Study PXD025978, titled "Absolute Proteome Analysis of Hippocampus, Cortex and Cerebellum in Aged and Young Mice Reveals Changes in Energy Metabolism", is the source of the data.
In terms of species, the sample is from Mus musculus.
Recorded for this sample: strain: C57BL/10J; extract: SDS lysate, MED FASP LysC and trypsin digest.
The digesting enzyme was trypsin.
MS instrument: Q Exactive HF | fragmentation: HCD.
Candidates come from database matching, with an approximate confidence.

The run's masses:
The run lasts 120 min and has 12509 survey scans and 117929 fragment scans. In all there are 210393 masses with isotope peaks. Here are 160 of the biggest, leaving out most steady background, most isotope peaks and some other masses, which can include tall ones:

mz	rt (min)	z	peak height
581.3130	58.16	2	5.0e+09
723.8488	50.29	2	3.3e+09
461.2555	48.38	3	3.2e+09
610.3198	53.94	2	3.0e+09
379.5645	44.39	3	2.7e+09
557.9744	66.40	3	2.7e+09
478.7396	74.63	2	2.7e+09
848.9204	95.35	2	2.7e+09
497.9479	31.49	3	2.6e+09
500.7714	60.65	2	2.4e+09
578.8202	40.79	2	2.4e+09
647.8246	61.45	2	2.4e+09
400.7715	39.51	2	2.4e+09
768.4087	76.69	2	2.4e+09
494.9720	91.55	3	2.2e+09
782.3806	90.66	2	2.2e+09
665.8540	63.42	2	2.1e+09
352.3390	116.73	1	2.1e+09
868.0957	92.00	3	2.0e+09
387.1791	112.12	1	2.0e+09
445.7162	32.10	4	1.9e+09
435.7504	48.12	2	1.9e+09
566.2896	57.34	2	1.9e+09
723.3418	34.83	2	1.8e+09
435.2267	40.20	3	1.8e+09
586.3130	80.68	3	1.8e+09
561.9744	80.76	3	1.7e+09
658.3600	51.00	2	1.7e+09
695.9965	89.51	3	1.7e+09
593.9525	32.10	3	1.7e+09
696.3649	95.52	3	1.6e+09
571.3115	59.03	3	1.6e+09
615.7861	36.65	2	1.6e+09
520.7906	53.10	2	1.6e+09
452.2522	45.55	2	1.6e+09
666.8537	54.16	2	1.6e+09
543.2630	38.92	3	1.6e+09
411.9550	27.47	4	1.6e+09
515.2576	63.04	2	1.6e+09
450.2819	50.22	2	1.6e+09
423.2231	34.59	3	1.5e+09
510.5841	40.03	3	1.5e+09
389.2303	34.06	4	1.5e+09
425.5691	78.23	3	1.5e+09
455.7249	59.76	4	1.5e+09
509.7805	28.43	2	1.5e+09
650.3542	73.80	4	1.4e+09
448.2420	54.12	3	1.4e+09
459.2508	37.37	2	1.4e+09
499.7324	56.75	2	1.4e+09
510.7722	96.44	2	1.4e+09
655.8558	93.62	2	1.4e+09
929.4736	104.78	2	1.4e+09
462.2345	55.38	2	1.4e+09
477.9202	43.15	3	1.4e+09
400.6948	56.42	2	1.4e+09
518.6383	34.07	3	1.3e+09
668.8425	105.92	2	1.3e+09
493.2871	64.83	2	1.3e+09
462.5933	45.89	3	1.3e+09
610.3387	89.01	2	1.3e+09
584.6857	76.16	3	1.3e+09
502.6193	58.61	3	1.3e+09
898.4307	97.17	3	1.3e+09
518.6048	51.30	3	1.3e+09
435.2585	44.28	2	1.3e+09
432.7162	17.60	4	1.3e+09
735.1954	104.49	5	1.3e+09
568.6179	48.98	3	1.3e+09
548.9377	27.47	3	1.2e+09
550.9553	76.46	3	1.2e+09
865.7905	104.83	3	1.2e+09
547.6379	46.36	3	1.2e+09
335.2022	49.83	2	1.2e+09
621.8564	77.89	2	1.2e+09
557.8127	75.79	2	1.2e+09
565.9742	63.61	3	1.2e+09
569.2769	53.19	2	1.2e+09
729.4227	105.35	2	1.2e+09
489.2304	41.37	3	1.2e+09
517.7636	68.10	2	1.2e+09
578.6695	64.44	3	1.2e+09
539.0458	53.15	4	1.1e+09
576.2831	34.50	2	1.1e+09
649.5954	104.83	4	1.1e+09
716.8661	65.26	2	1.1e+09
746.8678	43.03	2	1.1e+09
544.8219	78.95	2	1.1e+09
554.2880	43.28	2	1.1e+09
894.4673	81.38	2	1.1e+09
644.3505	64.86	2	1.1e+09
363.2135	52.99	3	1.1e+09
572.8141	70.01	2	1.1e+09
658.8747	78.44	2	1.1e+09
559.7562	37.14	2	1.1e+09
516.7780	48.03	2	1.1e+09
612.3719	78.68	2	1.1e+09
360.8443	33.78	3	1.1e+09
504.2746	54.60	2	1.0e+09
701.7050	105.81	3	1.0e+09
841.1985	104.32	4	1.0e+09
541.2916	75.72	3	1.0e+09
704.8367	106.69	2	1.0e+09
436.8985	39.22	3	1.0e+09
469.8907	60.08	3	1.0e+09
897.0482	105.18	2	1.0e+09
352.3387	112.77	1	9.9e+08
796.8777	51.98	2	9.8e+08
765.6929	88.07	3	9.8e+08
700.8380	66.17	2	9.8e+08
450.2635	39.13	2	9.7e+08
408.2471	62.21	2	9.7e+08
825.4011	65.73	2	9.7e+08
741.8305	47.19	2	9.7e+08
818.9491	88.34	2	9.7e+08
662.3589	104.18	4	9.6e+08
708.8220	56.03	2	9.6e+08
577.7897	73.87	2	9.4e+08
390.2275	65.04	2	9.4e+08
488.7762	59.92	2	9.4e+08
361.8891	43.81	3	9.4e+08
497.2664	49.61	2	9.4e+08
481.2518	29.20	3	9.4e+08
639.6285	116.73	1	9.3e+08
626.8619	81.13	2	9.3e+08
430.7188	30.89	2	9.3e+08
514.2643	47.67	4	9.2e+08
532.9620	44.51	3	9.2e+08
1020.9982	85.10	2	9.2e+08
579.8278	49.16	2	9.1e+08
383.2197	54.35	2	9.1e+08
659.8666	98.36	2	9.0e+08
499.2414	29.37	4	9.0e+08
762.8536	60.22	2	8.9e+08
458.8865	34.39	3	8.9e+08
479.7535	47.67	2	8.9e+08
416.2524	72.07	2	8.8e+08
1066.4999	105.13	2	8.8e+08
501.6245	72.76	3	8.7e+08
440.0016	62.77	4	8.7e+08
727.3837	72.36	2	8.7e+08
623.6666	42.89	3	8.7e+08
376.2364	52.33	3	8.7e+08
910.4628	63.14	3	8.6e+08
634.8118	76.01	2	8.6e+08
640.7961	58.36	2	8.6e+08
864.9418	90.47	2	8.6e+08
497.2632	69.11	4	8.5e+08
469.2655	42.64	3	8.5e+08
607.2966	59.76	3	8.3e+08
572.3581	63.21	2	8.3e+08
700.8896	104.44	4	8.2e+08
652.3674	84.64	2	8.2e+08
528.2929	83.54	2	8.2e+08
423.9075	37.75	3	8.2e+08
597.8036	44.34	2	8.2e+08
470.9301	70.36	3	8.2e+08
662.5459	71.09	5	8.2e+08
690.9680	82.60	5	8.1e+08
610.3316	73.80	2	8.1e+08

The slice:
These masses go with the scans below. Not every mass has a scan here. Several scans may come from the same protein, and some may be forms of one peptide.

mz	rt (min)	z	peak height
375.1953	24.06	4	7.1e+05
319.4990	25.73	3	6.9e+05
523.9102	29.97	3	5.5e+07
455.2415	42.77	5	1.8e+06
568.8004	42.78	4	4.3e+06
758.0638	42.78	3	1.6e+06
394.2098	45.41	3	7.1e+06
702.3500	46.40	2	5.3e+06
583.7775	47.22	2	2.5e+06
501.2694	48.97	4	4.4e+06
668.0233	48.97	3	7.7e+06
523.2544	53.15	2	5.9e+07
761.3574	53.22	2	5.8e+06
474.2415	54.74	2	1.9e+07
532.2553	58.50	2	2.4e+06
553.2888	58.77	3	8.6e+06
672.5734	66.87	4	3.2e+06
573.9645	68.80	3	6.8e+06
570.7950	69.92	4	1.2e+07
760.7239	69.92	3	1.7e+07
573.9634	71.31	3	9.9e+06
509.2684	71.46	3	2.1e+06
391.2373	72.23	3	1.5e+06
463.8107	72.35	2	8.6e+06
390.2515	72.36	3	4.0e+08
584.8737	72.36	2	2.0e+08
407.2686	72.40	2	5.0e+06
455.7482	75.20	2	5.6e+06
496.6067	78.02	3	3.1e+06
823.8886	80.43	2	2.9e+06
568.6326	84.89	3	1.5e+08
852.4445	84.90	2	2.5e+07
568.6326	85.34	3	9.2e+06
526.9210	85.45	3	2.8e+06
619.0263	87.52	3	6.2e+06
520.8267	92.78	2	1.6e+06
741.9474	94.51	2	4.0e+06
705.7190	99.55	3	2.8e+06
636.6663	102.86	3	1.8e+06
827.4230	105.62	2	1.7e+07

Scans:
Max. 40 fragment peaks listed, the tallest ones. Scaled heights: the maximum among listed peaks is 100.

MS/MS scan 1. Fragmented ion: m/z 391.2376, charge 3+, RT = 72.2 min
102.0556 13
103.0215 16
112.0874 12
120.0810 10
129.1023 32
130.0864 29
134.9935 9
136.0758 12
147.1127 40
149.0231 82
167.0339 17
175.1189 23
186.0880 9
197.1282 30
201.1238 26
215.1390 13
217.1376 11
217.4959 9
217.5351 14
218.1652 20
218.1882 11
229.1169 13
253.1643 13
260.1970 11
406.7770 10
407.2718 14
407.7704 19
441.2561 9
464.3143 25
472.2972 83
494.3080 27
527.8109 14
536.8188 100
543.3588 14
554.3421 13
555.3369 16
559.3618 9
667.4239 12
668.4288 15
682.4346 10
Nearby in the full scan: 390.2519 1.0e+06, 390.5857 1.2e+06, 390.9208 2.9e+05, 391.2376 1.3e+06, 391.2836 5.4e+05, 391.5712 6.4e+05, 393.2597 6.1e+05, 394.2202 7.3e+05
Assigned peaks:
102.0556 → Imm-E
112.0874 → Imm-R-NH3
175.1189 → y1
201.1238 → a2
229.1169 → b2
406.7770 → y7(2+)
472.2972 → y8(2+)
527.8109 → y9-H2O(2+)
536.8188 → y9(2+)
543.3588 → y5
682.4346 → y6-NH3
Assignment: VEMLRLALAR (almost certain)
Source protein: Nuclear pore complex protein Nup85 (Nup85, Q8R480)

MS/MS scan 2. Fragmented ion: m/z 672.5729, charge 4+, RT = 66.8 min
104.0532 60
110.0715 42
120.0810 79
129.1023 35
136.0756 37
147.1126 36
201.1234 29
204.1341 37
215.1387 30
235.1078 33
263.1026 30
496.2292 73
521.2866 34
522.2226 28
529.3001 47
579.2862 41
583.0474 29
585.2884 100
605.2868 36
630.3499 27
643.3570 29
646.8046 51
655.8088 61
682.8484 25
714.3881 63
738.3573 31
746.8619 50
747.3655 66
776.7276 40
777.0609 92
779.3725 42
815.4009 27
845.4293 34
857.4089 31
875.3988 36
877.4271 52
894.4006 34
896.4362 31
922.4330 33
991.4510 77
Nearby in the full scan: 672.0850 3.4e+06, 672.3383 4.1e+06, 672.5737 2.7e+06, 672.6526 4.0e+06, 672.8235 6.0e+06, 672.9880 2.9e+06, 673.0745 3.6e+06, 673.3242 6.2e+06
Assigned peaks:
110.0715 → Imm-H
129.1023 → y1-H2O
136.0756 → Imm-Y
147.1126 → y1
204.1341 → y2
496.2292 → y11(2+)
605.2868 → b11(2+)
646.8046 → b12-H2O(2+)
655.8088 → b12(2+)
746.8619 → b14-H2O(2+)
747.3655 → b14-H2O(2+) 13C
779.3725 → y9
894.4006 → y10
991.4510 → y11
Assignment: TN[Deamidated]HIGHTGYLNTVTVSPDGSLCASGGK (about even); TNHIGHTGYLN[Deamidated]TVTVSPDGSLCASGGK (less likely)
Source protein: Small ribosomal subunit protein RACK1 (Rack1, P68040), if the peptide is right

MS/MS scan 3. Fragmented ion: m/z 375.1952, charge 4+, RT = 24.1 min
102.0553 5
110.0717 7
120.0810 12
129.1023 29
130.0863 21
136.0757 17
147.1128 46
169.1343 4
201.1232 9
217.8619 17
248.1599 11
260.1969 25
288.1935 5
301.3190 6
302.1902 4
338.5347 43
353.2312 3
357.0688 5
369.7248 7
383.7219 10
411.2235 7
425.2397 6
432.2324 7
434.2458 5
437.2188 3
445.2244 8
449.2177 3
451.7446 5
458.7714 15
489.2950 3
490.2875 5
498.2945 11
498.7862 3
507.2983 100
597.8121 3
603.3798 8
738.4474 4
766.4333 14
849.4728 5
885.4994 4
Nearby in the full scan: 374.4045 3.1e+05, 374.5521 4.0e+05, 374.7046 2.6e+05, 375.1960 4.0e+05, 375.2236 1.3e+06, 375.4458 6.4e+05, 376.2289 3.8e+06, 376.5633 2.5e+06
Assigned peaks:
102.0553 → Imm-E
110.0717 → Imm-H
120.0810 → Imm-F
129.1023 → y1-H2O
130.0863 → y1-NH3
136.0757 → Imm-Y
147.1128 → y1
445.2244 → b6(2+)
449.2177 → b3
451.7446 → y7(2+)
Assignment: YREFHRLYGEK (highly likely)
Source protein: Nuclear pore complex protein Nup85 (Nup85, Q8R480)

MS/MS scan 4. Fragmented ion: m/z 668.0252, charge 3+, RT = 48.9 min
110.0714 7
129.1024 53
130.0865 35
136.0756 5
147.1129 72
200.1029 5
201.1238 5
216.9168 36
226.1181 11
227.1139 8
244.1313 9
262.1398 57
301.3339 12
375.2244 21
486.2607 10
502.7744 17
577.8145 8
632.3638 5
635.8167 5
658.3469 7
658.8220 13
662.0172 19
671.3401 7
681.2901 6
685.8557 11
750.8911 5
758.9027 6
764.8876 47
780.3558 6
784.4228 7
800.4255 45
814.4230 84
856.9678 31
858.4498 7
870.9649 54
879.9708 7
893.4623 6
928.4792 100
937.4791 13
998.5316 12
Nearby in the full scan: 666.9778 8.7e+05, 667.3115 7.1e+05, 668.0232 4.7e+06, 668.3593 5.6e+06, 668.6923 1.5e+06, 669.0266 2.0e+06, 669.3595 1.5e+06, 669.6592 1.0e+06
Assigned peaks:
129.1024 → y1-H2O
130.0865 → y1-NH3
147.1129 → y1
227.1139 → b2-NH3
244.1313 → y2-H2O
262.1398 → y2
375.2244 → y3
486.2607 → b4
502.7744 → y9(2+)
577.8145 → b10(2+)
632.3638 → y6
662.0172 → prec-H2O(3+)
671.3401 → b6
685.8557 → b12(2+)
758.9027 → y14(2+)
764.8876 → b14(2+)
784.4228 → b7
814.4230 → b15(2+)
870.9649 → b16(2+)
879.9708 → y16(2+)
928.4792 → b17(2+)
998.5316 → b9
Assignment: SRIEQGIVDRSETGVLDK (almost certain)
Source protein: Volume-regulated anion channel subunit LRRC8A (Lrrc8a, Q80WG5)

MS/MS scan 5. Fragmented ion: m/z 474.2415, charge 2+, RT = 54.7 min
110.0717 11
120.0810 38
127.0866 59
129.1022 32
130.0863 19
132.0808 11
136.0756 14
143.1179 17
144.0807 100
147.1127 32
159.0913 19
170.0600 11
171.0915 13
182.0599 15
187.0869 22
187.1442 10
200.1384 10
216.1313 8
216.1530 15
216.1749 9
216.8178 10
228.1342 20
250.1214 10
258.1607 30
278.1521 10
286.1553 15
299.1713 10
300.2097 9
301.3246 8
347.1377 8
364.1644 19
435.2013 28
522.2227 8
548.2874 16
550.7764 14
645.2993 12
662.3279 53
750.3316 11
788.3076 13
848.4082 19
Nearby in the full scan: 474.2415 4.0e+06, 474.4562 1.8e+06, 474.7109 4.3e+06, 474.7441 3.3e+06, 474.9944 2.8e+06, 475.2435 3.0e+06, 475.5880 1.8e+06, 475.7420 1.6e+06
Assigned peaks:
129.1022 → y1-H2O
130.0863 → y1-NH3
147.1127 → y1
159.0913 → Imm-W
250.1214 → y2
258.1607 → a2
286.1553 → b2
299.1713 → internal NLA
347.1377 → y3-NH3
364.1644 → y3
435.2013 → y4
548.2874 → y5
645.2993 → y6-NH3
662.3279 → y6
848.4082 → y7
Assignment: VWNLANCK (almost certain)
Source protein: Small ribosomal subunit protein RACK1 (Rack1, P68040)

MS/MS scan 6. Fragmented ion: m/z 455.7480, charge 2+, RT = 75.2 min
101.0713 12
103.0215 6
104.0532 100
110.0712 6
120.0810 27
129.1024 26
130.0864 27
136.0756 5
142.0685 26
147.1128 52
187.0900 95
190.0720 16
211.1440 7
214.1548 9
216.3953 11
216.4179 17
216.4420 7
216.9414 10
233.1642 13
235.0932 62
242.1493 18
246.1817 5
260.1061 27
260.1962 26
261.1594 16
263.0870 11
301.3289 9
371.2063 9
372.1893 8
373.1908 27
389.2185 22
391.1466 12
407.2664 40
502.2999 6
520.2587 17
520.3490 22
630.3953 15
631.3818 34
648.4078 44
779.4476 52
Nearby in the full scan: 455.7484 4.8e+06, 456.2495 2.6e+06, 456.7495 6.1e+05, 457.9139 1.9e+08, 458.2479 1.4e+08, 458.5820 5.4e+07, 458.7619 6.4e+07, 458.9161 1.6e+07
Assigned peaks:
101.0713 → Imm-Q
104.0532 → Imm-M
120.0810 → Imm-F
129.1024 → y1-H2O
130.0864 → y1-NH3
147.1128 → y1
214.1548 → internal QI-CO
233.1642 → internal IF-CO
235.0932 → a2
242.1493 → internal QI
260.1061 → internal MQ
260.1962 → y2
261.1594 → internal IF
263.0870 → b2
373.1908 → internal MQI
389.2185 → internal QIF
391.1466 → b3
407.2664 → y3
502.2999 → internal QIFI
520.2587 → internal MQIF
520.3490 → y4
631.3818 → y5-NH3
648.4078 → y5
779.4476 → y6
Assignment: MMQIFIK (almost certain)
Source protein: DBIRD complex subunit ZNF326 (Znf326, O88291)

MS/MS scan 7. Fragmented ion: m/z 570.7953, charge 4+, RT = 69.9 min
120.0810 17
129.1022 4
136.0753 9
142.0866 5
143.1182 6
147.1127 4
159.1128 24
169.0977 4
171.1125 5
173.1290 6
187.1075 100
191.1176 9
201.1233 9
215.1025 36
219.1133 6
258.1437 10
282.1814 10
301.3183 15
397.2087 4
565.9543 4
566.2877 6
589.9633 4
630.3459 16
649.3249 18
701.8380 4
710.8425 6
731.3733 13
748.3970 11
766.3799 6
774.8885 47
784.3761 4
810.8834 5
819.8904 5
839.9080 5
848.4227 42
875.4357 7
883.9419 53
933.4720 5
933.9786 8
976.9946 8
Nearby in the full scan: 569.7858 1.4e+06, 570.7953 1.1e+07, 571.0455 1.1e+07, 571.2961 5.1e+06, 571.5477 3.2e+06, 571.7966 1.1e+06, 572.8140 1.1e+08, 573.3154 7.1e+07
Assigned peaks:
120.0810 → Imm-F
129.1022 → y1-H2O
143.1182 → internal VA-CO
147.1127 → y1
169.0977 → y4(3+)
171.1125 → internal VA
173.1290 → internal LS-CO
187.1075 → a2
191.1176 → internal AF-CO
201.1233 → internal LS
215.1025 → b2
219.1133 → internal AF
258.1437 → internal SVA
397.2087 → b4-H2O
565.9543 → y15(3+)
566.2877 → prec-H2O(4+)
630.3459 → y11(2+)
649.3249 → y6
701.8380 → b13-NH3(2+)
731.3733 → y13(2+)
748.3970 → y7
766.3799 → y14-NH3(2+)
774.8885 → y14(2+)
839.9080 → y15-NH3(2+)
848.4227 → y15(2+)
875.4357 → y16-NH3(2+)
883.9419 → y16(2+)
933.4720 → y17(2+)
933.9786 → y17(2+) 13C
976.9946 → y18(2+)
Assignment: DVLSVAFSSDNRQIVSGSRDK (almost certain)
Source protein: Small ribosomal subunit protein RACK1 (Rack1, P68040)

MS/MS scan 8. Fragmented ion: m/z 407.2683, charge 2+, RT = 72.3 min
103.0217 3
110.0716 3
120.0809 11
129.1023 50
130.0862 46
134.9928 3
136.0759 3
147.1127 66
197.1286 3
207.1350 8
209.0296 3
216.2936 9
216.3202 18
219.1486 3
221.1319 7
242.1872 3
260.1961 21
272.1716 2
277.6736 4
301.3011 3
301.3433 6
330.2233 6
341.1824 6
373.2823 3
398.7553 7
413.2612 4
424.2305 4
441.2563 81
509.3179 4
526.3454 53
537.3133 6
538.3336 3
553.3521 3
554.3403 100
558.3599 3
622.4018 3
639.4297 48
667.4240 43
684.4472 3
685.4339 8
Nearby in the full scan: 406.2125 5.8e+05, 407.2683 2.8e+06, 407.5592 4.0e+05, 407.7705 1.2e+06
Assigned peaks:
129.1023 → y1-H2O
130.0862 → y1-NH3
147.1127 → y1
221.1319 → b4(2+)
242.1872 → y2-H2O
260.1961 → y2
277.6736 → b5(2+)
373.2823 → y3
398.7553 → prec-NH3(2+)
413.2612 → a4
424.2305 → b4-NH3
441.2563 → b4
526.3454 → a5
537.3133 → b5-NH3
554.3403 → b5
558.3599 → y5
639.4297 → a6
667.4240 → b6
Assignment: RVGQLLK (highly likely)
Source protein: ATP synthase peripheral stalk subunit OSCP, mitochondrial (Atp5po, Q9DB20) (or a close relative)

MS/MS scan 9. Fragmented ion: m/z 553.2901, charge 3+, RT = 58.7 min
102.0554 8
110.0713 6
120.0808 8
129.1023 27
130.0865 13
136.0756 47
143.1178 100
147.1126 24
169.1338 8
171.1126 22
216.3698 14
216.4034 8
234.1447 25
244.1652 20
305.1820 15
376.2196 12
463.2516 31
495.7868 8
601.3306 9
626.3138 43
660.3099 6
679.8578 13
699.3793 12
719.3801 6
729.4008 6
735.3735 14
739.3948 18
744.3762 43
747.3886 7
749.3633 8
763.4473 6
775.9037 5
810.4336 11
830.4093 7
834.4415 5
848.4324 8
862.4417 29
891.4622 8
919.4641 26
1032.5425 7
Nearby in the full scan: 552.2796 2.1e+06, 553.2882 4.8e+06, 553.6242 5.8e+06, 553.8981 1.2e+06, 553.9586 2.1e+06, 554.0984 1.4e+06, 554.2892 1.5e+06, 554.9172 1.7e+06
Assigned peaks:
102.0554 → Imm-E
129.1023 → y1-H2O
130.0865 → y1-NH3
136.0756 → Imm-Y
143.1178 → a2
147.1126 → y1
171.1126 → b2
234.1447 → y2
305.1820 → y3
376.2196 → y4
463.2516 → y5
626.3138 → y6
679.8578 → y13(2+)
735.3735 → y14-H2O(2+)
739.3948 → y7
744.3762 → y14(2+)
810.4336 → y8
830.4093 → b8-H2O
848.4324 → b8
891.4622 → a9
919.4641 → b9
1032.5425 → b10
Assignment: GIEGRYATALYSAASK (almost certain)
Source protein: ATP synthase peripheral stalk subunit OSCP, mitochondrial (Atp5po, Q9DB20)

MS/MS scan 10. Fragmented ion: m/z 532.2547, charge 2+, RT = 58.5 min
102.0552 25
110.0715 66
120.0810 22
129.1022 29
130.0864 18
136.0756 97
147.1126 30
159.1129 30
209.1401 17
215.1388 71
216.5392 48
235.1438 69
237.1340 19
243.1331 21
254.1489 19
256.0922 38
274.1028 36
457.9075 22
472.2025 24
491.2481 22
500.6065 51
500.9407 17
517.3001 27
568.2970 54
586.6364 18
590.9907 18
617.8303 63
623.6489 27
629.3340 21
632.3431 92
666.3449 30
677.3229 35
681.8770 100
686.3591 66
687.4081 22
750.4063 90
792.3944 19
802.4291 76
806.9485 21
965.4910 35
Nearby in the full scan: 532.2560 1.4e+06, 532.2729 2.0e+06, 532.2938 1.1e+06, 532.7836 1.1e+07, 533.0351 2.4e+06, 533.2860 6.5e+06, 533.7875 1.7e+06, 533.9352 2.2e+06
Assigned peaks:
102.0552 → a1
129.1022 → y1-H2O
130.0864 → y1-NH3
147.1126 → y1
256.0922 → b3-H2O
274.1028 → b3
491.2481 → y4
677.3229 → y5
Assignment: [Acetyl]-SSGLWSQEK (highly likely)
Source protein: Ubiquitin carboxyl-terminal hydrolase CYLD (Cyld, Q80TQ2)

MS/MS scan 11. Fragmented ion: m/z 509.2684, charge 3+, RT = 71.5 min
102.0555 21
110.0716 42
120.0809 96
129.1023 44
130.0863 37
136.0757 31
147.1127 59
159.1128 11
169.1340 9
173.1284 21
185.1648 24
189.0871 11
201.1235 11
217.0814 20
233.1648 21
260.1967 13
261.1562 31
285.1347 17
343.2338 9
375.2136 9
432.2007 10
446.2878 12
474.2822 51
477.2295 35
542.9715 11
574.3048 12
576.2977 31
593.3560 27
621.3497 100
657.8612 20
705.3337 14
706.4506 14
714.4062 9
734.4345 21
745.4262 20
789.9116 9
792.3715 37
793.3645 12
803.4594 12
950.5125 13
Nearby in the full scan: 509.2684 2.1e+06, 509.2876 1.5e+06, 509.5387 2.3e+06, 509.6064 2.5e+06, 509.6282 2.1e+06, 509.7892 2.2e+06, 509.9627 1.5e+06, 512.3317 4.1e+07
Assigned peaks:
102.0555 → Imm-E
120.0809 → Imm-F
129.1023 → y1-H2O
130.0863 → y1-NH3
147.1127 → y1
173.1284 → internal LS-CO
189.0871 → internal SE-CO
201.1235 → internal LS
217.0814 → internal SE
261.1562 → y2
375.2136 → b3
446.2878 → a4
474.2822 → b4
477.2295 → y4
576.2977 → y5
593.3560 → a5
621.3497 → b5
705.3337 → y6
734.4345 → b6
792.3715 → y7
803.4594 → b7-H2O
950.5125 → b8
Assignment: RFAVFLSEVSENK (highly likely)
Source protein: Volume-regulated anion channel subunit LRRC8A (Lrrc8a, Q80WG5) (or a close relative)

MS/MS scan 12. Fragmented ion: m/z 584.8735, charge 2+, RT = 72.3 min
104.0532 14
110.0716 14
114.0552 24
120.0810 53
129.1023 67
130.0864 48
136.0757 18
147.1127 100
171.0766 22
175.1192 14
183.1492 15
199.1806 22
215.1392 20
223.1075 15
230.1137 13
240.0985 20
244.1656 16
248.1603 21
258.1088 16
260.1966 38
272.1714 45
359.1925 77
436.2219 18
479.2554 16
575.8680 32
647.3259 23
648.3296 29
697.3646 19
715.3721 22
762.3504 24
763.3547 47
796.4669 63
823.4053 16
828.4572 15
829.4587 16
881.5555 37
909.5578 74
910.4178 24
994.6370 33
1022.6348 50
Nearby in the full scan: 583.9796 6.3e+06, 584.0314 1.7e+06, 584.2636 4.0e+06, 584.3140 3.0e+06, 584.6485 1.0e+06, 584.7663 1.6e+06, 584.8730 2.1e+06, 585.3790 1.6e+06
Against scan 8, the neutral mass is about 355.21 Da heavier. Recurring here: that scan's y1 and y2. Shifted by that mass: that scan's b4 to 796.4669 (b7 here), b5 to 909.5578 (b8 here), b6 to 1022.6348 (b9 here).
Assigned peaks:
129.1023 → y1-H2O
130.0864 → y1-NH3
147.1127 → y1
215.1392 → a2
260.1966 → y2
575.8680 → prec-H2O(2+)
796.4669 → b7
881.5555 → a8
909.5578 → b8
994.6370 → a9
1022.6348 → b9
Assignment: ELLRVGQLLK (highly likely)
Source protein: ATP synthase peripheral stalk subunit OSCP, mitochondrial (Atp5po, Q9DB20)

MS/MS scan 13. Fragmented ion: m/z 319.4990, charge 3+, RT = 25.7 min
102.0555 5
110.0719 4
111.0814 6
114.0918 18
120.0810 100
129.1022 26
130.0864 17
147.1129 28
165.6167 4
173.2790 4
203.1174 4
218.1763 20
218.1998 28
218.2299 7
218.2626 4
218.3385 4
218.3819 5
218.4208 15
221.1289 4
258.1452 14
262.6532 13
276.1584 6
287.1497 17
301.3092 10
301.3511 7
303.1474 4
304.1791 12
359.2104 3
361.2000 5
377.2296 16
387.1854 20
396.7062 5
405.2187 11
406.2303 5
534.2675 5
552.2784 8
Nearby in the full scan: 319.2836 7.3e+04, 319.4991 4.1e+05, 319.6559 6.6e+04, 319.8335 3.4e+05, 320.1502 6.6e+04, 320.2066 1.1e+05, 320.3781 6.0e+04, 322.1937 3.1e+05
Assigned peaks:
102.0555 → Imm-E
120.0810 → Imm-F
129.1022 → y1-H2O
130.0864 → y1-NH3
147.1129 → y1
203.1174 → b3(2+)
258.1452 → y2-H2O
276.1584 → y2
287.1497 → b2-NH3
304.1791 → b2
377.2296 → a3
387.1854 → y3-H2O
396.7062 → y6-NH3(2+)
405.2187 → b3
534.2675 → y4-H2O
552.2784 → y4
Assignment: FRTFEEK (highly likely)
Source protein: DBIRD complex subunit ZNF326 (Znf326, O88291)

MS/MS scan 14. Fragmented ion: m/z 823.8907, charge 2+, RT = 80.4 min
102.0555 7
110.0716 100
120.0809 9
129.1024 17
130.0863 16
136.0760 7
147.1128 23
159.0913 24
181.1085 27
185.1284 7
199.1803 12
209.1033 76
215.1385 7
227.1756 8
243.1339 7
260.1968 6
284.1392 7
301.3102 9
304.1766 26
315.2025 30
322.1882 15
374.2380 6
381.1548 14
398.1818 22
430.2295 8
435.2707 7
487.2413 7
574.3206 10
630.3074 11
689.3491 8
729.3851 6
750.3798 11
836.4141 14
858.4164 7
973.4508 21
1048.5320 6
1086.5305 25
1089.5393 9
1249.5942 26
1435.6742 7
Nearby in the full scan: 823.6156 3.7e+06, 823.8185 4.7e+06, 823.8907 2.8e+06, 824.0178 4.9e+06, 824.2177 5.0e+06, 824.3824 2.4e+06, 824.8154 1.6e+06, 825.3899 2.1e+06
Assigned peaks:
102.0555 → Imm-E
129.1024 → y1-H2O
130.0863 → y1-NH3
136.0760 → Imm-Y
147.1128 → y1
159.0913 → Imm-W
315.2025 → y3
381.1548 → b3-NH3
398.1818 → b3
430.2295 → y4
630.3074 → y6
858.4164 → y8
973.4508 → y9
1086.5305 → y10
1249.5942 → y11
1435.6742 → y12
Assignment: NPWYIDEVAEDPAK (almost certain)
Source protein: Ubiquitin carboxyl-terminal hydrolase CYLD (Cyld, Q80TQ2)
Probable co-eluting peptide: HALLEADVAAHQDRIDGITIQARQFQDAGHFDAENIK [z=5] - b2 209.1033, y2 260.1968, b3 322.1882, y3 374.2380, b4 435.2707, y5 574.3206, y6 689.3491, b7 750.3798, y7 836.4141

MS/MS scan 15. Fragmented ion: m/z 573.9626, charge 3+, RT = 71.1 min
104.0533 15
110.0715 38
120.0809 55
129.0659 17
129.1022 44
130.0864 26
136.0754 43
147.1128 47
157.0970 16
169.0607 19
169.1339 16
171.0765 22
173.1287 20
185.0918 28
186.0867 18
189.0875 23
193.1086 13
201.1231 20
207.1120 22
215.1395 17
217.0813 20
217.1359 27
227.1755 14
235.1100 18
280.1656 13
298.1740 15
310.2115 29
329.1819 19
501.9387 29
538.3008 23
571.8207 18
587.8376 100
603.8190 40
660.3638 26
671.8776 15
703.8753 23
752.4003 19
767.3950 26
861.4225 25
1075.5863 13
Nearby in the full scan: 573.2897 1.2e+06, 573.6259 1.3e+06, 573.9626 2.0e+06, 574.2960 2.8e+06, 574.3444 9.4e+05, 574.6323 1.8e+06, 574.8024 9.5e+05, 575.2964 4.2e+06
Assigned peaks:
104.0533 → Imm-M
129.1022 → y1-H2O
130.0864 → y1-NH3
147.1128 → y1
189.0875 → a2
217.0813 → b2
280.1656 → internal PSI-H2O
298.1740 → internal PSI
501.9387 → y14(3+)
538.3008 → y10(2+)
571.8207 → y11-CH4SO(2+)
603.8190 → y11(2+)
660.3638 → y12(2+)
671.8776 → y13-CH4SO(2+)
703.8753 → y13(2+)
752.4003 → y14(2+)
1075.5863 → y10
Assignment: TDPSIMGGM[Oxidation]IVRIGEK (highly likely)
Source protein: ATP synthase peripheral stalk subunit OSCP, mitochondrial (Atp5po, Q9DB20)

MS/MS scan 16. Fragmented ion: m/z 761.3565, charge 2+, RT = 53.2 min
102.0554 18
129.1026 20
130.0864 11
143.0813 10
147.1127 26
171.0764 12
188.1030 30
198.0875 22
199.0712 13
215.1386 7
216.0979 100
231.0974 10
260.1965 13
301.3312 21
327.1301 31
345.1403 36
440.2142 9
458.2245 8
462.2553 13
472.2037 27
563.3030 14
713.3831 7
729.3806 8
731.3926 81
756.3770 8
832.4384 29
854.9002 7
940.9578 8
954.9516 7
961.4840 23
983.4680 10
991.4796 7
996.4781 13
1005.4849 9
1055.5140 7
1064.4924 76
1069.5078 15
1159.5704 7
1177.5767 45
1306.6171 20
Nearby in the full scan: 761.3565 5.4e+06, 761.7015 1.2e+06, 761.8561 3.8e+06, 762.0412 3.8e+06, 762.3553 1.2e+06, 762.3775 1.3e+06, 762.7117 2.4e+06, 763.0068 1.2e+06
Assigned peaks:
102.0554 → Imm-E
129.1026 → y1-H2O
130.0864 → y1-NH3
147.1127 → y1
188.1030 → a2
198.0875 → b2-H2O
199.0712 → b2-NH3
216.0979 → b2
231.0974 → internal TE
260.1965 → y2
327.1301 → b3-H2O
345.1403 → b3
440.2142 → b4-H2O
458.2245 → b4
462.2553 → y4
472.2037 → internal PATSD
563.3030 → y5
713.3831 → y7-H2O
731.3926 → y7
832.4384 → y8
961.4840 → y9
1064.4924 → y10
1159.5704 → y11-H2O
1177.5767 → y11
1306.6171 → y12
Assignment: NTELCETPATSDIK (almost certain)
Source protein: UBX domain-containing protein 4 (Ubxn4, Q8VCH8)

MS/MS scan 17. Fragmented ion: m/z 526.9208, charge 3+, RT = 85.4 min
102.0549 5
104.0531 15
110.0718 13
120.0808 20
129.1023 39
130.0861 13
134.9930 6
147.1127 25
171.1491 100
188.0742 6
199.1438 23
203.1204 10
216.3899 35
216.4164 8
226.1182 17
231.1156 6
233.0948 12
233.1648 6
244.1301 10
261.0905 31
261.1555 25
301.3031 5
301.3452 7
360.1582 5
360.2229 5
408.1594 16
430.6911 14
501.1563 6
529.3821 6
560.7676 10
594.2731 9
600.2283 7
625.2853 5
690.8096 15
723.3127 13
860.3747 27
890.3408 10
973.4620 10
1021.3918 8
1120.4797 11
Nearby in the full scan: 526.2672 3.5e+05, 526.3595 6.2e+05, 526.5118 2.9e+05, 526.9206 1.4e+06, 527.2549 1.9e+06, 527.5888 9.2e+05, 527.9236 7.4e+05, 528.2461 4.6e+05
Assigned peaks:
102.0549 → Imm-E
104.0531 → Imm-M
110.0718 → Imm-H
120.0808 → Imm-F
129.1023 → y1-H2O
130.0861 → y1-NH3
147.1127 → y1
171.1491 → a2
199.1438 → b2
203.1204 → internal VM-CO
231.1156 → internal VM
233.0948 → internal ME-CO
244.1301 → y2-NH3
261.0905 → internal ME
261.1555 → y2
360.1582 → internal VME
360.2229 → y3
408.1594 → internal MEF
430.6911 → y7(2+)
501.1563 → internal HECM
560.7676 → y9(2+)
594.2731 → y5
625.2853 → y10(2+)
690.8096 → y11(2+)
723.3127 → y6
860.3747 → y7
973.4620 → y8
Assignment: VVMEFLHECMVNK (almost certain)
Source protein: DBIRD complex subunit ZNF326 (Znf326, O88291)

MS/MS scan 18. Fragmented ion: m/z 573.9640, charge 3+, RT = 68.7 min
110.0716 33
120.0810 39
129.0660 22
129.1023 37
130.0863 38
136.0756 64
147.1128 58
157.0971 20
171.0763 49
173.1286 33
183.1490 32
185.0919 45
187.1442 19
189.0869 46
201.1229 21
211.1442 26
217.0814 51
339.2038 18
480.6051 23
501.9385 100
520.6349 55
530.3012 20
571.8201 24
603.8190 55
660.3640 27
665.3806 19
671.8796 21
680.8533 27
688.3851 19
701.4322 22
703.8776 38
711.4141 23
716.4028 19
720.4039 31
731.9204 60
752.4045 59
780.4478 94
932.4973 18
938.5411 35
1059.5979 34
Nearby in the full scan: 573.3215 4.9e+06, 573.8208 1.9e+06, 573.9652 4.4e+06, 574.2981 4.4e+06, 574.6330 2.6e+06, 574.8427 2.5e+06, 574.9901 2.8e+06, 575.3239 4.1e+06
The same precursor as scan 15, but 2 min earlier. A modification may sit on another residue here, which would move the fragments between the two sites. Shared peaks include that scan's b2, y1, y11(2+), y12(2+), y13(2+), y14(2+) and y14(3+).
Assigned peaks:
129.1023 → y1-H2O
130.0863 → y1-NH3
147.1128 → y1
189.0869 → a2
217.0814 → b2
501.9385 → y14(3+)
530.3012 → y10(2+)
571.8201 → y11-CH4SO(2+)
603.8190 → y11(2+)
660.3640 → y12(2+)
671.8796 → y13-CH4SO(2+)
701.4322 → y6
703.8776 → y13(2+)
720.4039 → y14-CH4SO(2+)
752.4045 → y14(2+)
1059.5979 → y10
Assignment: TDPSIM[Oxidation]GGMIVRIGEK (highly likely)
Source protein: ATP synthase peripheral stalk subunit OSCP, mitochondrial (Atp5po, Q9DB20)

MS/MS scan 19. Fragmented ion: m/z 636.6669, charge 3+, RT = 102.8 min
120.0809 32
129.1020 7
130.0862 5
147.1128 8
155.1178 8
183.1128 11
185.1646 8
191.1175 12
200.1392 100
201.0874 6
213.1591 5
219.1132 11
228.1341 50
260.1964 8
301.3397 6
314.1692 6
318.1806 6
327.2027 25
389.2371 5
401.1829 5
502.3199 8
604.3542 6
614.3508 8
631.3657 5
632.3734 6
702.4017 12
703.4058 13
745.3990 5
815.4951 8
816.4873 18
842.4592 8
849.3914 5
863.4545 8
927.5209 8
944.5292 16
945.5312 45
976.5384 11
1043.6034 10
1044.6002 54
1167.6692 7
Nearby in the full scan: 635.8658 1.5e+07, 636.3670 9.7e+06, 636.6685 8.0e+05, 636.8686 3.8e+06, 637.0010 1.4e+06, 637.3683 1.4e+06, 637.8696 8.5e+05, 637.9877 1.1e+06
Assigned peaks:
120.0809 → Imm-F
129.1020 → y1-H2O
130.0862 → y1-NH3
147.1128 → y1
191.1175 → a2
219.1132 → b2
401.1829 → b4-H2O
604.3542 → y5
745.3990 → y13(2+)
863.4545 → y7
976.5384 → y8
Assignment: FAEAPSCLIIQMPRFGK (highly likely)
Source protein: Ubiquitin carboxyl-terminal hydrolase CYLD (Cyld, Q80TQ2)
Probable co-eluting peptide: NLVELAELELK [z=2] - b2 228.1341, y2 260.1964, b3 327.2027, y3 389.2371, y4 502.3199, y5 631.3657, y6 702.4017, y8 944.5292, y9 1043.6034

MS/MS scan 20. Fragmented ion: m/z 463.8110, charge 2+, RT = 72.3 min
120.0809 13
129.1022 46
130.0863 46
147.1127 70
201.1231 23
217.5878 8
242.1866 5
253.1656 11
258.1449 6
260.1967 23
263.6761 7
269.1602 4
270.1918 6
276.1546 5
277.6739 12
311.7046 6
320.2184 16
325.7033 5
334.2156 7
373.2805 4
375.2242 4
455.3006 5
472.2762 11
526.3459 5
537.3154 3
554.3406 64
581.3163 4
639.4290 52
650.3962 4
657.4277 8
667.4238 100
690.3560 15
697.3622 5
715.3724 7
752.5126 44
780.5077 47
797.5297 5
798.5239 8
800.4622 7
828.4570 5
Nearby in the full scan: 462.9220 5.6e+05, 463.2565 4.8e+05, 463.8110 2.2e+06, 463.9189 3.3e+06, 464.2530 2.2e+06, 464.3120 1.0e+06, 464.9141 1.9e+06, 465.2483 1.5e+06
Relative to scan 8, this peptide measures about 113.09 Da heavier. Shared peaks include scan 8's y1, y2 and y3. Shifted by that mass, divided by the ion's charge: scan 8's b4 to 554.3406 (b5 here), b4(2+) to 277.6739 (b5(2+) here), b5 to 667.4238 (b6 here), b5(2+) to 334.2156 (b6(2+) here), b6 to 780.5077 (b7 here).
Assigned peaks:
129.1022 → y1-H2O
130.0863 → y1-NH3
147.1127 → y1
242.1866 → y2-H2O
253.1656 → b2-NH3
260.1967 → y2
269.1602 → b5-NH3(2+)
270.1918 → b2
277.6739 → b5(2+)
325.7033 → b6-NH3(2+)
334.2156 → b6(2+)
373.2805 → y3
455.3006 → prec-NH3(2+)
526.3459 → a5
537.3154 → b5-NH3
554.3406 → b5
639.4290 → a6
650.3962 → b6-NH3
657.4277 → y6
667.4238 → b6
752.5126 → a7
780.5077 → b7
Assignment: LRVGQLLK (highly likely)
Source protein: ATP synthase peripheral stalk subunit OSCP, mitochondrial (Atp5po, Q9DB20)

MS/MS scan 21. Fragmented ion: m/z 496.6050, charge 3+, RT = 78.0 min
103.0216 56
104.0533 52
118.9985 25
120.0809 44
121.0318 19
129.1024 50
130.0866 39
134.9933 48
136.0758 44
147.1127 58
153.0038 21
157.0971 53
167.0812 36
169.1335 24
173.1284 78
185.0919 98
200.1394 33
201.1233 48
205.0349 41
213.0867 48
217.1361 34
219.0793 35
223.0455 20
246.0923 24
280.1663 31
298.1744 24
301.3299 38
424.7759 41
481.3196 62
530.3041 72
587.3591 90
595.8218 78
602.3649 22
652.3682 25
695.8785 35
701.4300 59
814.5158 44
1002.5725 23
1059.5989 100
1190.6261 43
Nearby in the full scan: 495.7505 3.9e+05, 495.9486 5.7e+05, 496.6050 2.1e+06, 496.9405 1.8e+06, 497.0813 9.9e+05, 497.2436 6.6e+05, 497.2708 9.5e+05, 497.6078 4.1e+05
Compared with scan 18, this peptide measures about 232.08 Da lighter. Shared peaks include that scan's y1, y6, y10 and y10(2+).
Assigned peaks:
104.0533 → Imm-M
129.1024 → y1-H2O
130.0866 → y1-NH3
147.1127 → y1
157.0971 → a2
167.0812 → b2-H2O
173.1284 → internal SI-CO
185.0919 → b2
201.1233 → internal SI
246.0923 → internal MGG
280.1663 → b3-H2O
298.1744 → b3
530.3041 → y10(2+)
595.8218 → y11(2+)
602.3649 → y5
652.3682 → y12(2+)
695.8785 → y13(2+)
701.4300 → y6
814.5158 → y7
1002.5725 → y9
1059.5989 → y10
1190.6261 → y11
Assignment: PSIMGGMIVRIGEK (almost certain)
Source protein: ATP synthase peripheral stalk subunit OSCP, mitochondrial (Atp5po, Q9DB20)

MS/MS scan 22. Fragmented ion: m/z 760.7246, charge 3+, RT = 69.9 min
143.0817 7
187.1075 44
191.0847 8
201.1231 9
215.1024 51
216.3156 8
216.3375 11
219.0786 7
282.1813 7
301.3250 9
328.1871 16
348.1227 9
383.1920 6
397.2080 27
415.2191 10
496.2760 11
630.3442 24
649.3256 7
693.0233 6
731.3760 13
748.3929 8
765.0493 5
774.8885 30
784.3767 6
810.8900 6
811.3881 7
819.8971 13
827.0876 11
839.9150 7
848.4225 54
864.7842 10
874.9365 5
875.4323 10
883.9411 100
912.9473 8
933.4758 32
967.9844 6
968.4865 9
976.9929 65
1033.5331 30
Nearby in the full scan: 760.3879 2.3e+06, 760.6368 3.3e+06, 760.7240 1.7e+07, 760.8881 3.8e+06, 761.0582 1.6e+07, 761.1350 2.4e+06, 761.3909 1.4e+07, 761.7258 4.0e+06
The same neutral mass as scan 7, at another charge and at about the same time. Shared peaks include scan 7's y7, y11(2+), y13(2+), y14(2+), y15(2+), y16(2+), y17(2+) and y18(2+).
Assigned peaks:
187.1075 → a2
201.1231 → internal LS
215.1024 → b2
328.1871 → b3
397.2080 → b4-H2O
415.2191 → b4
496.2760 → b5-H2O
630.3442 → y11(2+)
649.3256 → y6
731.3760 → y13(2+)
748.3929 → y7
774.8885 → y14(2+)
839.9150 → y15-NH3(2+)
848.4225 → y15(2+)
874.9365 → y16-H2O(2+)
875.4323 → y16-NH3(2+)
883.9411 → y16(2+)
933.4758 → y17(2+)
967.9844 → y18-H2O(2+)
968.4865 → y18-NH3(2+)
976.9929 → y18(2+)
1033.5331 → y19(2+)
Assignment: DVLSVAFSSDNRQIVSGSRDK (almost certain)
Source protein: Small ribosomal subunit protein RACK1 (Rack1, P68040)

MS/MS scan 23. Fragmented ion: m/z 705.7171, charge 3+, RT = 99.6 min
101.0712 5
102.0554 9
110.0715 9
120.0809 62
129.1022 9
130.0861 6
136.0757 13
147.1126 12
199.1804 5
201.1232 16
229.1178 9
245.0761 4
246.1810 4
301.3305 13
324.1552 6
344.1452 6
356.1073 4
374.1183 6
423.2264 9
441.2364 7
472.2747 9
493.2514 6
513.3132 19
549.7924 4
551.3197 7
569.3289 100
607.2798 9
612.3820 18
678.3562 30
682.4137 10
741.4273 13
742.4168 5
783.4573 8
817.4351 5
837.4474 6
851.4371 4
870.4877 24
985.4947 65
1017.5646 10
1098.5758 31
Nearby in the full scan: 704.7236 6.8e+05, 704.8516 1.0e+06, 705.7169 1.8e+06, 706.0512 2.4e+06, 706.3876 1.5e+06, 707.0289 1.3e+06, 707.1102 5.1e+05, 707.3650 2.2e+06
Assigned peaks:
102.0554 → Imm-E
120.0809 → Imm-F
129.1022 → y1-H2O
130.0861 → y1-NH3
147.1126 → y1
201.1232 → internal VE-CO
229.1178 → internal VE
245.0761 → internal ED
246.1810 → y2
324.1552 → internal PPE
356.1073 → internal EED-H2O
374.1183 → internal EED
423.2264 → internal PPEV
472.2747 → y4
493.2514 → b9(2+)
513.3132 → b5
549.7924 → b10(2+)
551.3197 → y5-H2O
569.3289 → y5
612.3820 → b6
682.4137 → y6
741.4273 → b7
783.4573 → y7
870.4877 → y8
985.4947 → b9
1017.5646 → y9
1098.5758 → b10
Assignment: RSGLVVEEDLFSTLPPEVK (almost certain)
Source protein: Volume-regulated anion channel subunit LRRC8A (Lrrc8a, Q80WG5)

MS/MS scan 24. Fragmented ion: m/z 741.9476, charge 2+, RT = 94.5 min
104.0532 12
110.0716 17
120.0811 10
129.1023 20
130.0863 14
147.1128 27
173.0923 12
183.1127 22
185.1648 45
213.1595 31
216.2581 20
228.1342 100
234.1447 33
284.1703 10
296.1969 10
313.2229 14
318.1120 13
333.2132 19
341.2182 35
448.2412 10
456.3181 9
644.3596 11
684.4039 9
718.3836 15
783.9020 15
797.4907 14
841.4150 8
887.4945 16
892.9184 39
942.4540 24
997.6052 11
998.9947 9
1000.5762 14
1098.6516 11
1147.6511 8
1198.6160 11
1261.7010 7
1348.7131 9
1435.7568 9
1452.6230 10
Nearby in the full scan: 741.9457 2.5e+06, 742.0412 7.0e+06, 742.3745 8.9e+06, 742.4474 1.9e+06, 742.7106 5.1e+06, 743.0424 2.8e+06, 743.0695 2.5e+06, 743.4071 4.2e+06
Assigned peaks:
129.1023 → y1-H2O
130.0863 → y1-NH3
147.1128 → y1
185.1648 → a2
213.1595 → b2
296.1969 → b3-H2O
341.2182 → internal ILN
456.3181 → y4
684.4039 → y6
797.4907 → y7
997.6052 → y9
1098.6516 → y10
Assignment: VLTATSILNNPIVK (almost certain)
Source protein: DBIRD complex subunit ZNF326 (Znf326, O88291)

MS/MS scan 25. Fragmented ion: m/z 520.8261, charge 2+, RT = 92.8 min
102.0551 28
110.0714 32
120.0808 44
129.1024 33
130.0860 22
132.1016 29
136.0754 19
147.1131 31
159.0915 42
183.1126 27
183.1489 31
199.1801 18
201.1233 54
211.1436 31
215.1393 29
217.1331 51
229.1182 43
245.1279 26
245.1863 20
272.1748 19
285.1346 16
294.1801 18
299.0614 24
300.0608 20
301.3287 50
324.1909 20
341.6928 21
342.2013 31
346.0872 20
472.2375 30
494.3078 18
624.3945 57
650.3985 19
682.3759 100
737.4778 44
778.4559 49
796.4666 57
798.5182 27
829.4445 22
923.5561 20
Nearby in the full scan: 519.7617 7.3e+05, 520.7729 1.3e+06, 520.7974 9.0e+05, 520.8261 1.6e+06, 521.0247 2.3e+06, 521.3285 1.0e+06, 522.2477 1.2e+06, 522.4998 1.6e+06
Assigned peaks:
102.0551 → a1
132.1016 → y1
215.1393 → a2
245.1863 → y2
494.3078 → b4-H2O
650.3985 → b6-H2O
778.4559 → b7-H2O
796.4666 → b7
798.5182 → y7
Assignment: ELLRVGQLL (more likely than not)
Source protein: ATP synthase peripheral stalk subunit OSCP, mitochondrial (Atp5po, Q9DB20), if the peptide is right

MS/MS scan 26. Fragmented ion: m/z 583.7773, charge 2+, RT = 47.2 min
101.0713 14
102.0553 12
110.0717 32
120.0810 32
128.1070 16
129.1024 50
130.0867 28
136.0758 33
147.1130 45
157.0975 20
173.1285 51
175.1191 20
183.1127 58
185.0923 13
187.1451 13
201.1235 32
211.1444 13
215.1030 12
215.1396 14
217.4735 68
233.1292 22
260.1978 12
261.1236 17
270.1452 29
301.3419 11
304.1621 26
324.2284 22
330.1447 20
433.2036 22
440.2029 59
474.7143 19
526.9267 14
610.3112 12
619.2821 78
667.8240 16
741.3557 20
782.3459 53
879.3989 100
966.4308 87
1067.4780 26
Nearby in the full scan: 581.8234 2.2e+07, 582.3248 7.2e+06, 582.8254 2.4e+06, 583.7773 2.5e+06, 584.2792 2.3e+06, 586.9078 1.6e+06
Assigned peaks:
102.0553 → Imm-E
136.0758 → Imm-Y
157.0975 → internal SP-CO
173.1285 → a2
175.1191 → y1
183.1127 → b2-H2O
185.0923 → internal SP
201.1235 → b2
233.1292 → internal PY-CO
261.1236 → internal PY
270.1452 → b3-H2O
304.1621 → y2
433.2036 → y3
440.2029 → y6(2+)
474.7143 → y7-H2O(2+)
619.2821 → y4
782.3459 → y5
879.3989 → y6
966.4308 → y7
1067.4780 → y8
Assignment: VTSPYWEER (almost certain)
Source protein: Ubiquitin carboxyl-terminal hydrolase CYLD (Cyld, Q80TQ2)

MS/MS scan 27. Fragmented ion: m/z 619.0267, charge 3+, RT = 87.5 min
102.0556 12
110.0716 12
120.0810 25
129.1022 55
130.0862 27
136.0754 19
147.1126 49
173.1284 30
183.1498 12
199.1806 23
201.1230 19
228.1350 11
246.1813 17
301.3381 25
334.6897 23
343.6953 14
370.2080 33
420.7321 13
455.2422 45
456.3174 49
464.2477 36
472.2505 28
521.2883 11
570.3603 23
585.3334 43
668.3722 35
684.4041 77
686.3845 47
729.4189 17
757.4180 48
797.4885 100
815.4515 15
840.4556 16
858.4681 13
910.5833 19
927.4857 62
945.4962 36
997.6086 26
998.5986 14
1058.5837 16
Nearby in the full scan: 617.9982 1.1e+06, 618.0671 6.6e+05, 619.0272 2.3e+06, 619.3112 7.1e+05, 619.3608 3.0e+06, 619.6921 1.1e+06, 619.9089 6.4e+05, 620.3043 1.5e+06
Relative to scan 24, the neutral mass is about 372.18 Da heavier. Recurring here: that scan's y1, y4, y6, y7 and y9. Shifted by that mass: scan 24's b2 to 585.3334 (b5 here).
Assigned peaks:
102.0556 → Imm-E
129.1022 → y1-H2O
130.0862 → y1-NH3
147.1126 → y1
173.1284 → internal SI-CO
201.1230 → internal SI
228.1350 → internal LN
246.1813 → y2
334.6897 → b6-H2O(2+)
343.6953 → b6(2+)
370.2080 → b7-H2O(2+)
420.7321 → b8-H2O(2+)
456.3174 → y4
464.2477 → b9-H2O(2+)
472.2505 → b4
570.3603 → y5
585.3334 → b5
668.3722 → b6-H2O
684.4041 → y6
686.3845 → b6
757.4180 → b7
797.4885 → y7
840.4556 → b8-H2O
858.4681 → b8
927.4857 → b9-H2O
945.4962 → b9
997.6086 → y9
1058.5837 → b10
Assignment: RESVLTATSILNNPIVK (almost certain)
Source protein: DBIRD complex subunit ZNF326 (Znf326, O88291)

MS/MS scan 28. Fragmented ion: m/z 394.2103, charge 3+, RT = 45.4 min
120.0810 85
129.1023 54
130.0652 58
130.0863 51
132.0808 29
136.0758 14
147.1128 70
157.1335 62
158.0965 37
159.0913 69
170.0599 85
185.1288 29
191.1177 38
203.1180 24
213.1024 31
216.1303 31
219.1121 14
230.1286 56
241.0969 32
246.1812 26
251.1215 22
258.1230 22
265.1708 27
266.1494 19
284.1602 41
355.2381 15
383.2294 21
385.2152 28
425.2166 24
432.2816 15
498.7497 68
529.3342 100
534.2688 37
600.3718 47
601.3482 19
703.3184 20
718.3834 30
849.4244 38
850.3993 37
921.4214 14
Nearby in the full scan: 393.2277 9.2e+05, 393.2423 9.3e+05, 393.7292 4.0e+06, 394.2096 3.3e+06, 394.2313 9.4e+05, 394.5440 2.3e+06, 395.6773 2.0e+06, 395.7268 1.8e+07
Assigned peaks:
120.0810 → Imm-F
129.1023 → y1-H2O
130.0863 → y1-NH3
147.1128 → y1
157.1335 → a2
185.1288 → b2
425.2166 → y8(2+)
498.7497 → y9(2+)
534.2688 → y10(2+)
718.3834 → y7
849.4244 → y8
Assignment: LAFMSRGVGDK (almost certain)
Source protein: Ubiquitin carboxyl-terminal hydrolase CYLD (Cyld, Q80TQ2)

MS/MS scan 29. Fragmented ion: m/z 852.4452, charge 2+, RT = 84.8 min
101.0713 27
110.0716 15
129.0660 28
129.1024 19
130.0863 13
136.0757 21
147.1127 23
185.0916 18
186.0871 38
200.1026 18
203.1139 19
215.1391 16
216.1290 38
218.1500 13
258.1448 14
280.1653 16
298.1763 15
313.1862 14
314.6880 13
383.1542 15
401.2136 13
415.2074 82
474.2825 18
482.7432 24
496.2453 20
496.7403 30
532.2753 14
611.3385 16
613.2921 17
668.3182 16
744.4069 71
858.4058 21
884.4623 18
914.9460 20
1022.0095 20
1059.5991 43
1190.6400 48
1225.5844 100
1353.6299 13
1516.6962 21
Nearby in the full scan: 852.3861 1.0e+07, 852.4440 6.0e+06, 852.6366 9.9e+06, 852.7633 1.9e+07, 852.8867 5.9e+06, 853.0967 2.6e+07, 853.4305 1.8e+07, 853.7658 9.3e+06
Relative to scan 15, this peptide measures about 15.99 Da lighter. Recurring here: scan 15's y1. Moved by the same mass, divided by the ion's charge: that scan's y10 to 1059.5991, y14(2+) to 744.4069.
Assigned peaks:
129.1024 → y1-H2O
130.0863 → y1-NH3
147.1127 → y1
258.1448 → y2-H2O
280.1653 → internal PSI-H2O
298.1763 → internal PSI
383.1542 → b4-H2O
496.2453 → b5-H2O
744.4069 → y14(2+)
1059.5991 → y10
1190.6400 → y11
Assignment: TDPSIMGGMIVRIGEK (highly likely)
Source protein: ATP synthase peripheral stalk subunit OSCP, mitochondrial (Atp5po, Q9DB20)

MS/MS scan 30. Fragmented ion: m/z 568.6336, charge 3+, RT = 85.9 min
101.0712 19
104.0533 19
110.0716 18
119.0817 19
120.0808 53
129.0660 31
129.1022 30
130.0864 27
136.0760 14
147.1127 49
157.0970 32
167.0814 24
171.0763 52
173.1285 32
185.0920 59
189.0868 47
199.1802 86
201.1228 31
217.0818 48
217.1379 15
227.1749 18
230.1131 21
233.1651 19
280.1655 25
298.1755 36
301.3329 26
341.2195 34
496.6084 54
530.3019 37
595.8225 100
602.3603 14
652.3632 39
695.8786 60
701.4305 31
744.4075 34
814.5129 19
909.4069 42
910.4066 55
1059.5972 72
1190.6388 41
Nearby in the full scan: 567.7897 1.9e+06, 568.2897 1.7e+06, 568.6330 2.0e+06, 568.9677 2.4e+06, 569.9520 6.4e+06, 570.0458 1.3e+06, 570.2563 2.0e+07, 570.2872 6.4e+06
The same neutral mass as scan 29, at another charge. Recurring here: scan 29's y1, y10, y11 and y14(2+).
Assigned peaks:
104.0533 → Imm-M
129.1022 → y1-H2O
130.0864 → y1-NH3
147.1127 → y1
157.0970 → internal PS-CO
167.0814 → internal PS-H2O
173.1285 → internal SI-CO
185.0920 → internal PS
189.0868 → a2
201.1228 → internal SI
217.0818 → b2
280.1655 → internal PSI-H2O
298.1755 → internal PSI
496.6084 → y14(3+)
530.3019 → y10(2+)
595.8225 → y11(2+)
602.3603 → y5
652.3632 → y12(2+)
695.8786 → y13(2+)
701.4305 → y6
744.4075 → y14(2+)
814.5129 → y7
1059.5972 → y10
1190.6388 → y11
Assignment: TDPSIMGGMIVRIGEK (almost certain)
Source protein: ATP synthase peripheral stalk subunit OSCP, mitochondrial (Atp5po, Q9DB20)

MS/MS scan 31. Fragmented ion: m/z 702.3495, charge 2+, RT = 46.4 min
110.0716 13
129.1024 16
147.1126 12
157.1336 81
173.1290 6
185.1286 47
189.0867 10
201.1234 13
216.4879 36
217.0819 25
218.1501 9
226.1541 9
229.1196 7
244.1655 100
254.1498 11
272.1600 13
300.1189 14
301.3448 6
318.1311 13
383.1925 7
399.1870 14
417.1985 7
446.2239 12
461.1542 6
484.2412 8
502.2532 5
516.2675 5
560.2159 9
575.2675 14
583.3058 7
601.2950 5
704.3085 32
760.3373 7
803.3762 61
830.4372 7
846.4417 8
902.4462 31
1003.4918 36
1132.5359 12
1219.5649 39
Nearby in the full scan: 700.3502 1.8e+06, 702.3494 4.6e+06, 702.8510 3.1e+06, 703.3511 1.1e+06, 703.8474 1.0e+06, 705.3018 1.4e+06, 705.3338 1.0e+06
Assigned peaks:
129.1024 → y1-H2O
147.1126 → y1
157.1336 → a2
173.1290 → internal LS-CO
185.1286 → b2
189.0867 → internal SE-CO
201.1234 → internal LS
217.0819 → internal SE
226.1541 → y2-H2O
229.1196 → internal VE
244.1655 → y2
254.1498 → b3-H2O
272.1600 → b3
300.1189 → internal SDP
318.1311 → internal SET
383.1925 → b4-H2O
417.1985 → internal SETV
446.2239 → y4
461.1542 → internal EESD
484.2412 → b5-H2O
502.2532 → b5
575.2675 → y5
583.3058 → b6-H2O
704.3085 → y6
803.3762 → y7
902.4462 → y8
1003.4918 → y9
1132.5359 → y10
1219.5649 → y11
Assignment: ALSETVVEESDPK (almost certain)
Source protein: Volume-regulated anion channel subunit LRRC8A (Lrrc8a, Q80WG5)

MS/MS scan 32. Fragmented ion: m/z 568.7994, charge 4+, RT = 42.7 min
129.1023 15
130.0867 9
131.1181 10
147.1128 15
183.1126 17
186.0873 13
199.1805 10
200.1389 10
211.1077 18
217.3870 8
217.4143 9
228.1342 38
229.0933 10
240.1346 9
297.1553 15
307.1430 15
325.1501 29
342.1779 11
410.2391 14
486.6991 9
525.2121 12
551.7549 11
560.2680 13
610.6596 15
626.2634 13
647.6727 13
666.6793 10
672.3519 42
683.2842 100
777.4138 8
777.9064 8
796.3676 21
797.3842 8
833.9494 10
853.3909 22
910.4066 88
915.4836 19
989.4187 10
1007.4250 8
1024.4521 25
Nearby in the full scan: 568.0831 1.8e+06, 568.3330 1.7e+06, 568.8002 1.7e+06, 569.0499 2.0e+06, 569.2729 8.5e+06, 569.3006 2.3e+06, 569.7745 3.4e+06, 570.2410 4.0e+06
Assigned peaks:
129.1023 → y1-H2O
130.0867 → y1-NH3
147.1128 → y1
240.1346 → b3-H2O
297.1553 → b4-H2O
610.6596 → y16(3+)
672.3519 → y18(3+)
777.4138 → y14(2+)
833.9494 → y15(2+)
915.4836 → y16(2+)
Assignment: GSIGQYIQDRSVGHSRVPSTK (highly likely)
Source protein: Ubiquitin carboxyl-terminal hydrolase CYLD (Cyld, Q80TQ2)
Probable co-eluting peptide: LNGGLGTSMGCK [z=2] - b2 228.1342, y3 307.1430, b4 342.1779, y5 525.2121, y6 626.2634, y7 683.2842, y8 796.3676, y9 853.3909, y10 910.4066, y11 1024.4521

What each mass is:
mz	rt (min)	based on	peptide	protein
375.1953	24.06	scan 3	YREFHRLYGEK	Nup85
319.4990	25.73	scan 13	FRTFEEK	Znf326
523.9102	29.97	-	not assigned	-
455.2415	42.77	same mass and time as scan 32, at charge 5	GSIGQYIQDRSVGHSRVPSTK	Cyld
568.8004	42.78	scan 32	GSIGQYIQDRSVGHSRVPSTK	Cyld
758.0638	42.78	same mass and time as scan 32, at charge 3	GSIGQYIQDRSVGHSRVPSTK	Cyld
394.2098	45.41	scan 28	LAFMSRGVGDK	Cyld
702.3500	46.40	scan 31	ALSETVVEESDPK	Lrrc8a
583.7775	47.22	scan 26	VTSPYWEER	Cyld
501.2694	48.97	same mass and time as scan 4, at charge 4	SRIEQGIVDRSETGVLDK	Lrrc8a
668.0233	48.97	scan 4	SRIEQGIVDRSETGVLDK	Lrrc8a
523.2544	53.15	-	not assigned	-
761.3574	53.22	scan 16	NTELCETPATSDIK	Ubxn4
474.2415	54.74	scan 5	VWNLANCK	Rack1
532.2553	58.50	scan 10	[Acetyl]-SSGLWSQEK	Cyld
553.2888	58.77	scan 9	GIEGRYATALYSAASK	Atp5po
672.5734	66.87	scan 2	TN[Deamidated]HIGHTGYLNTVTVSPDGSLCASGGK (only a guess)	Rack1, if the peptide is right
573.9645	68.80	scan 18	TDPSIM[Oxidation]GGMIVRIGEK	Atp5po
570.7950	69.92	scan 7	DVLSVAFSSDNRQIVSGSRDK	Rack1
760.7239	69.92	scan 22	DVLSVAFSSDNRQIVSGSRDK	Rack1
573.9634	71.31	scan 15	TDPSIMGGM[Oxidation]IVRIGEK	Atp5po
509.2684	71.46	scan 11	RFAVFLSEVSENK	Lrrc8a (or a close relative)
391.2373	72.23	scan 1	VEMLRLALAR	Nup85
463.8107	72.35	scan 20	LRVGQLLK	Atp5po
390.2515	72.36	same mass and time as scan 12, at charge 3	ELLRVGQLLK	Atp5po
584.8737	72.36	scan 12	ELLRVGQLLK	Atp5po
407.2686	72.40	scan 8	RVGQLLK	Atp5po (or a close relative)
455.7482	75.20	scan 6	MMQIFIK	Znf326
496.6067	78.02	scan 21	PSIMGGMIVRIGEK	Atp5po
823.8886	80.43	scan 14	NPWYIDEVAEDPAK	Cyld
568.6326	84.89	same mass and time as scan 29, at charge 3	TDPSIMGGMIVRIGEK	Atp5po
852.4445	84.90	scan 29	TDPSIMGGMIVRIGEK	Atp5po
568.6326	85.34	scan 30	TDPSIMGGMIVRIGEK	Atp5po
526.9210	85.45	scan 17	VVMEFLHECMVNK	Znf326
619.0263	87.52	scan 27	RESVLTATSILNNPIVK	Znf326
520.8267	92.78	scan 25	ELLRVGQLL (uncertain)	Atp5po, if the peptide is right
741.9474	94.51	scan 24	VLTATSILNNPIVK	Znf326
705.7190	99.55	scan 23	RSGLVVEEDLFSTLPPEVK	Lrrc8a
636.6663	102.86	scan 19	FAEAPSCLIIQMPRFGK	Cyld
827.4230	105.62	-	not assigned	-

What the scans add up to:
- Scans 1 and 3: 2 peptides of Nuclear pore complex protein Nup85 (Nup85, Q8R480). These scans cover residues 541-551 and 632-641 of its 656 residues.
- Scans 4, 11, 23 and 31: 4 peptides of Volume-regulated anion channel subunit LRRC8A (Lrrc8a, Q80WG5). These scans cover residues 172-184, 217-234, 389-401 and 781-799 of its 810 residues. 1 of the peptides could also come from a close relative.
- Scans 5, 7 and 22: 2 peptides of Small ribosomal subunit protein RACK1 (Rack1, P68040). These scans cover residues 107-127 and 176-183 of its 317 residues. Scan 2 may belong here too.
- Scans 6, 13, 17, 24 and 27: 5 peptides of DBIRD complex subunit ZNF326 (Znf326, O88291). These scans cover residues 241-247, 319-325, 352-364 and 443-459 of its 580 residues.
- Scans 8, 9, 12, 15, 18, 20, 21, 29 and 30: 6 peptides of ATP synthase peripheral stalk subunit OSCP, mitochondrial (Atp5po, Q9DB20). These scans cover residues 36-51, 61-70 and 177-192 of its 213 residues. 1 of the peptides could also come from a close relative. Scan 25 may belong here too.
- Scans 10, 14, 19, 26, 28 and 32: 6 peptides of Ubiquitin carboxyl-terminal hydrolase CYLD (Cyld, Q80TQ2). These scans cover residues 2-19, 44-64, 316-326, 369-382 and 741-757 of its 952 residues.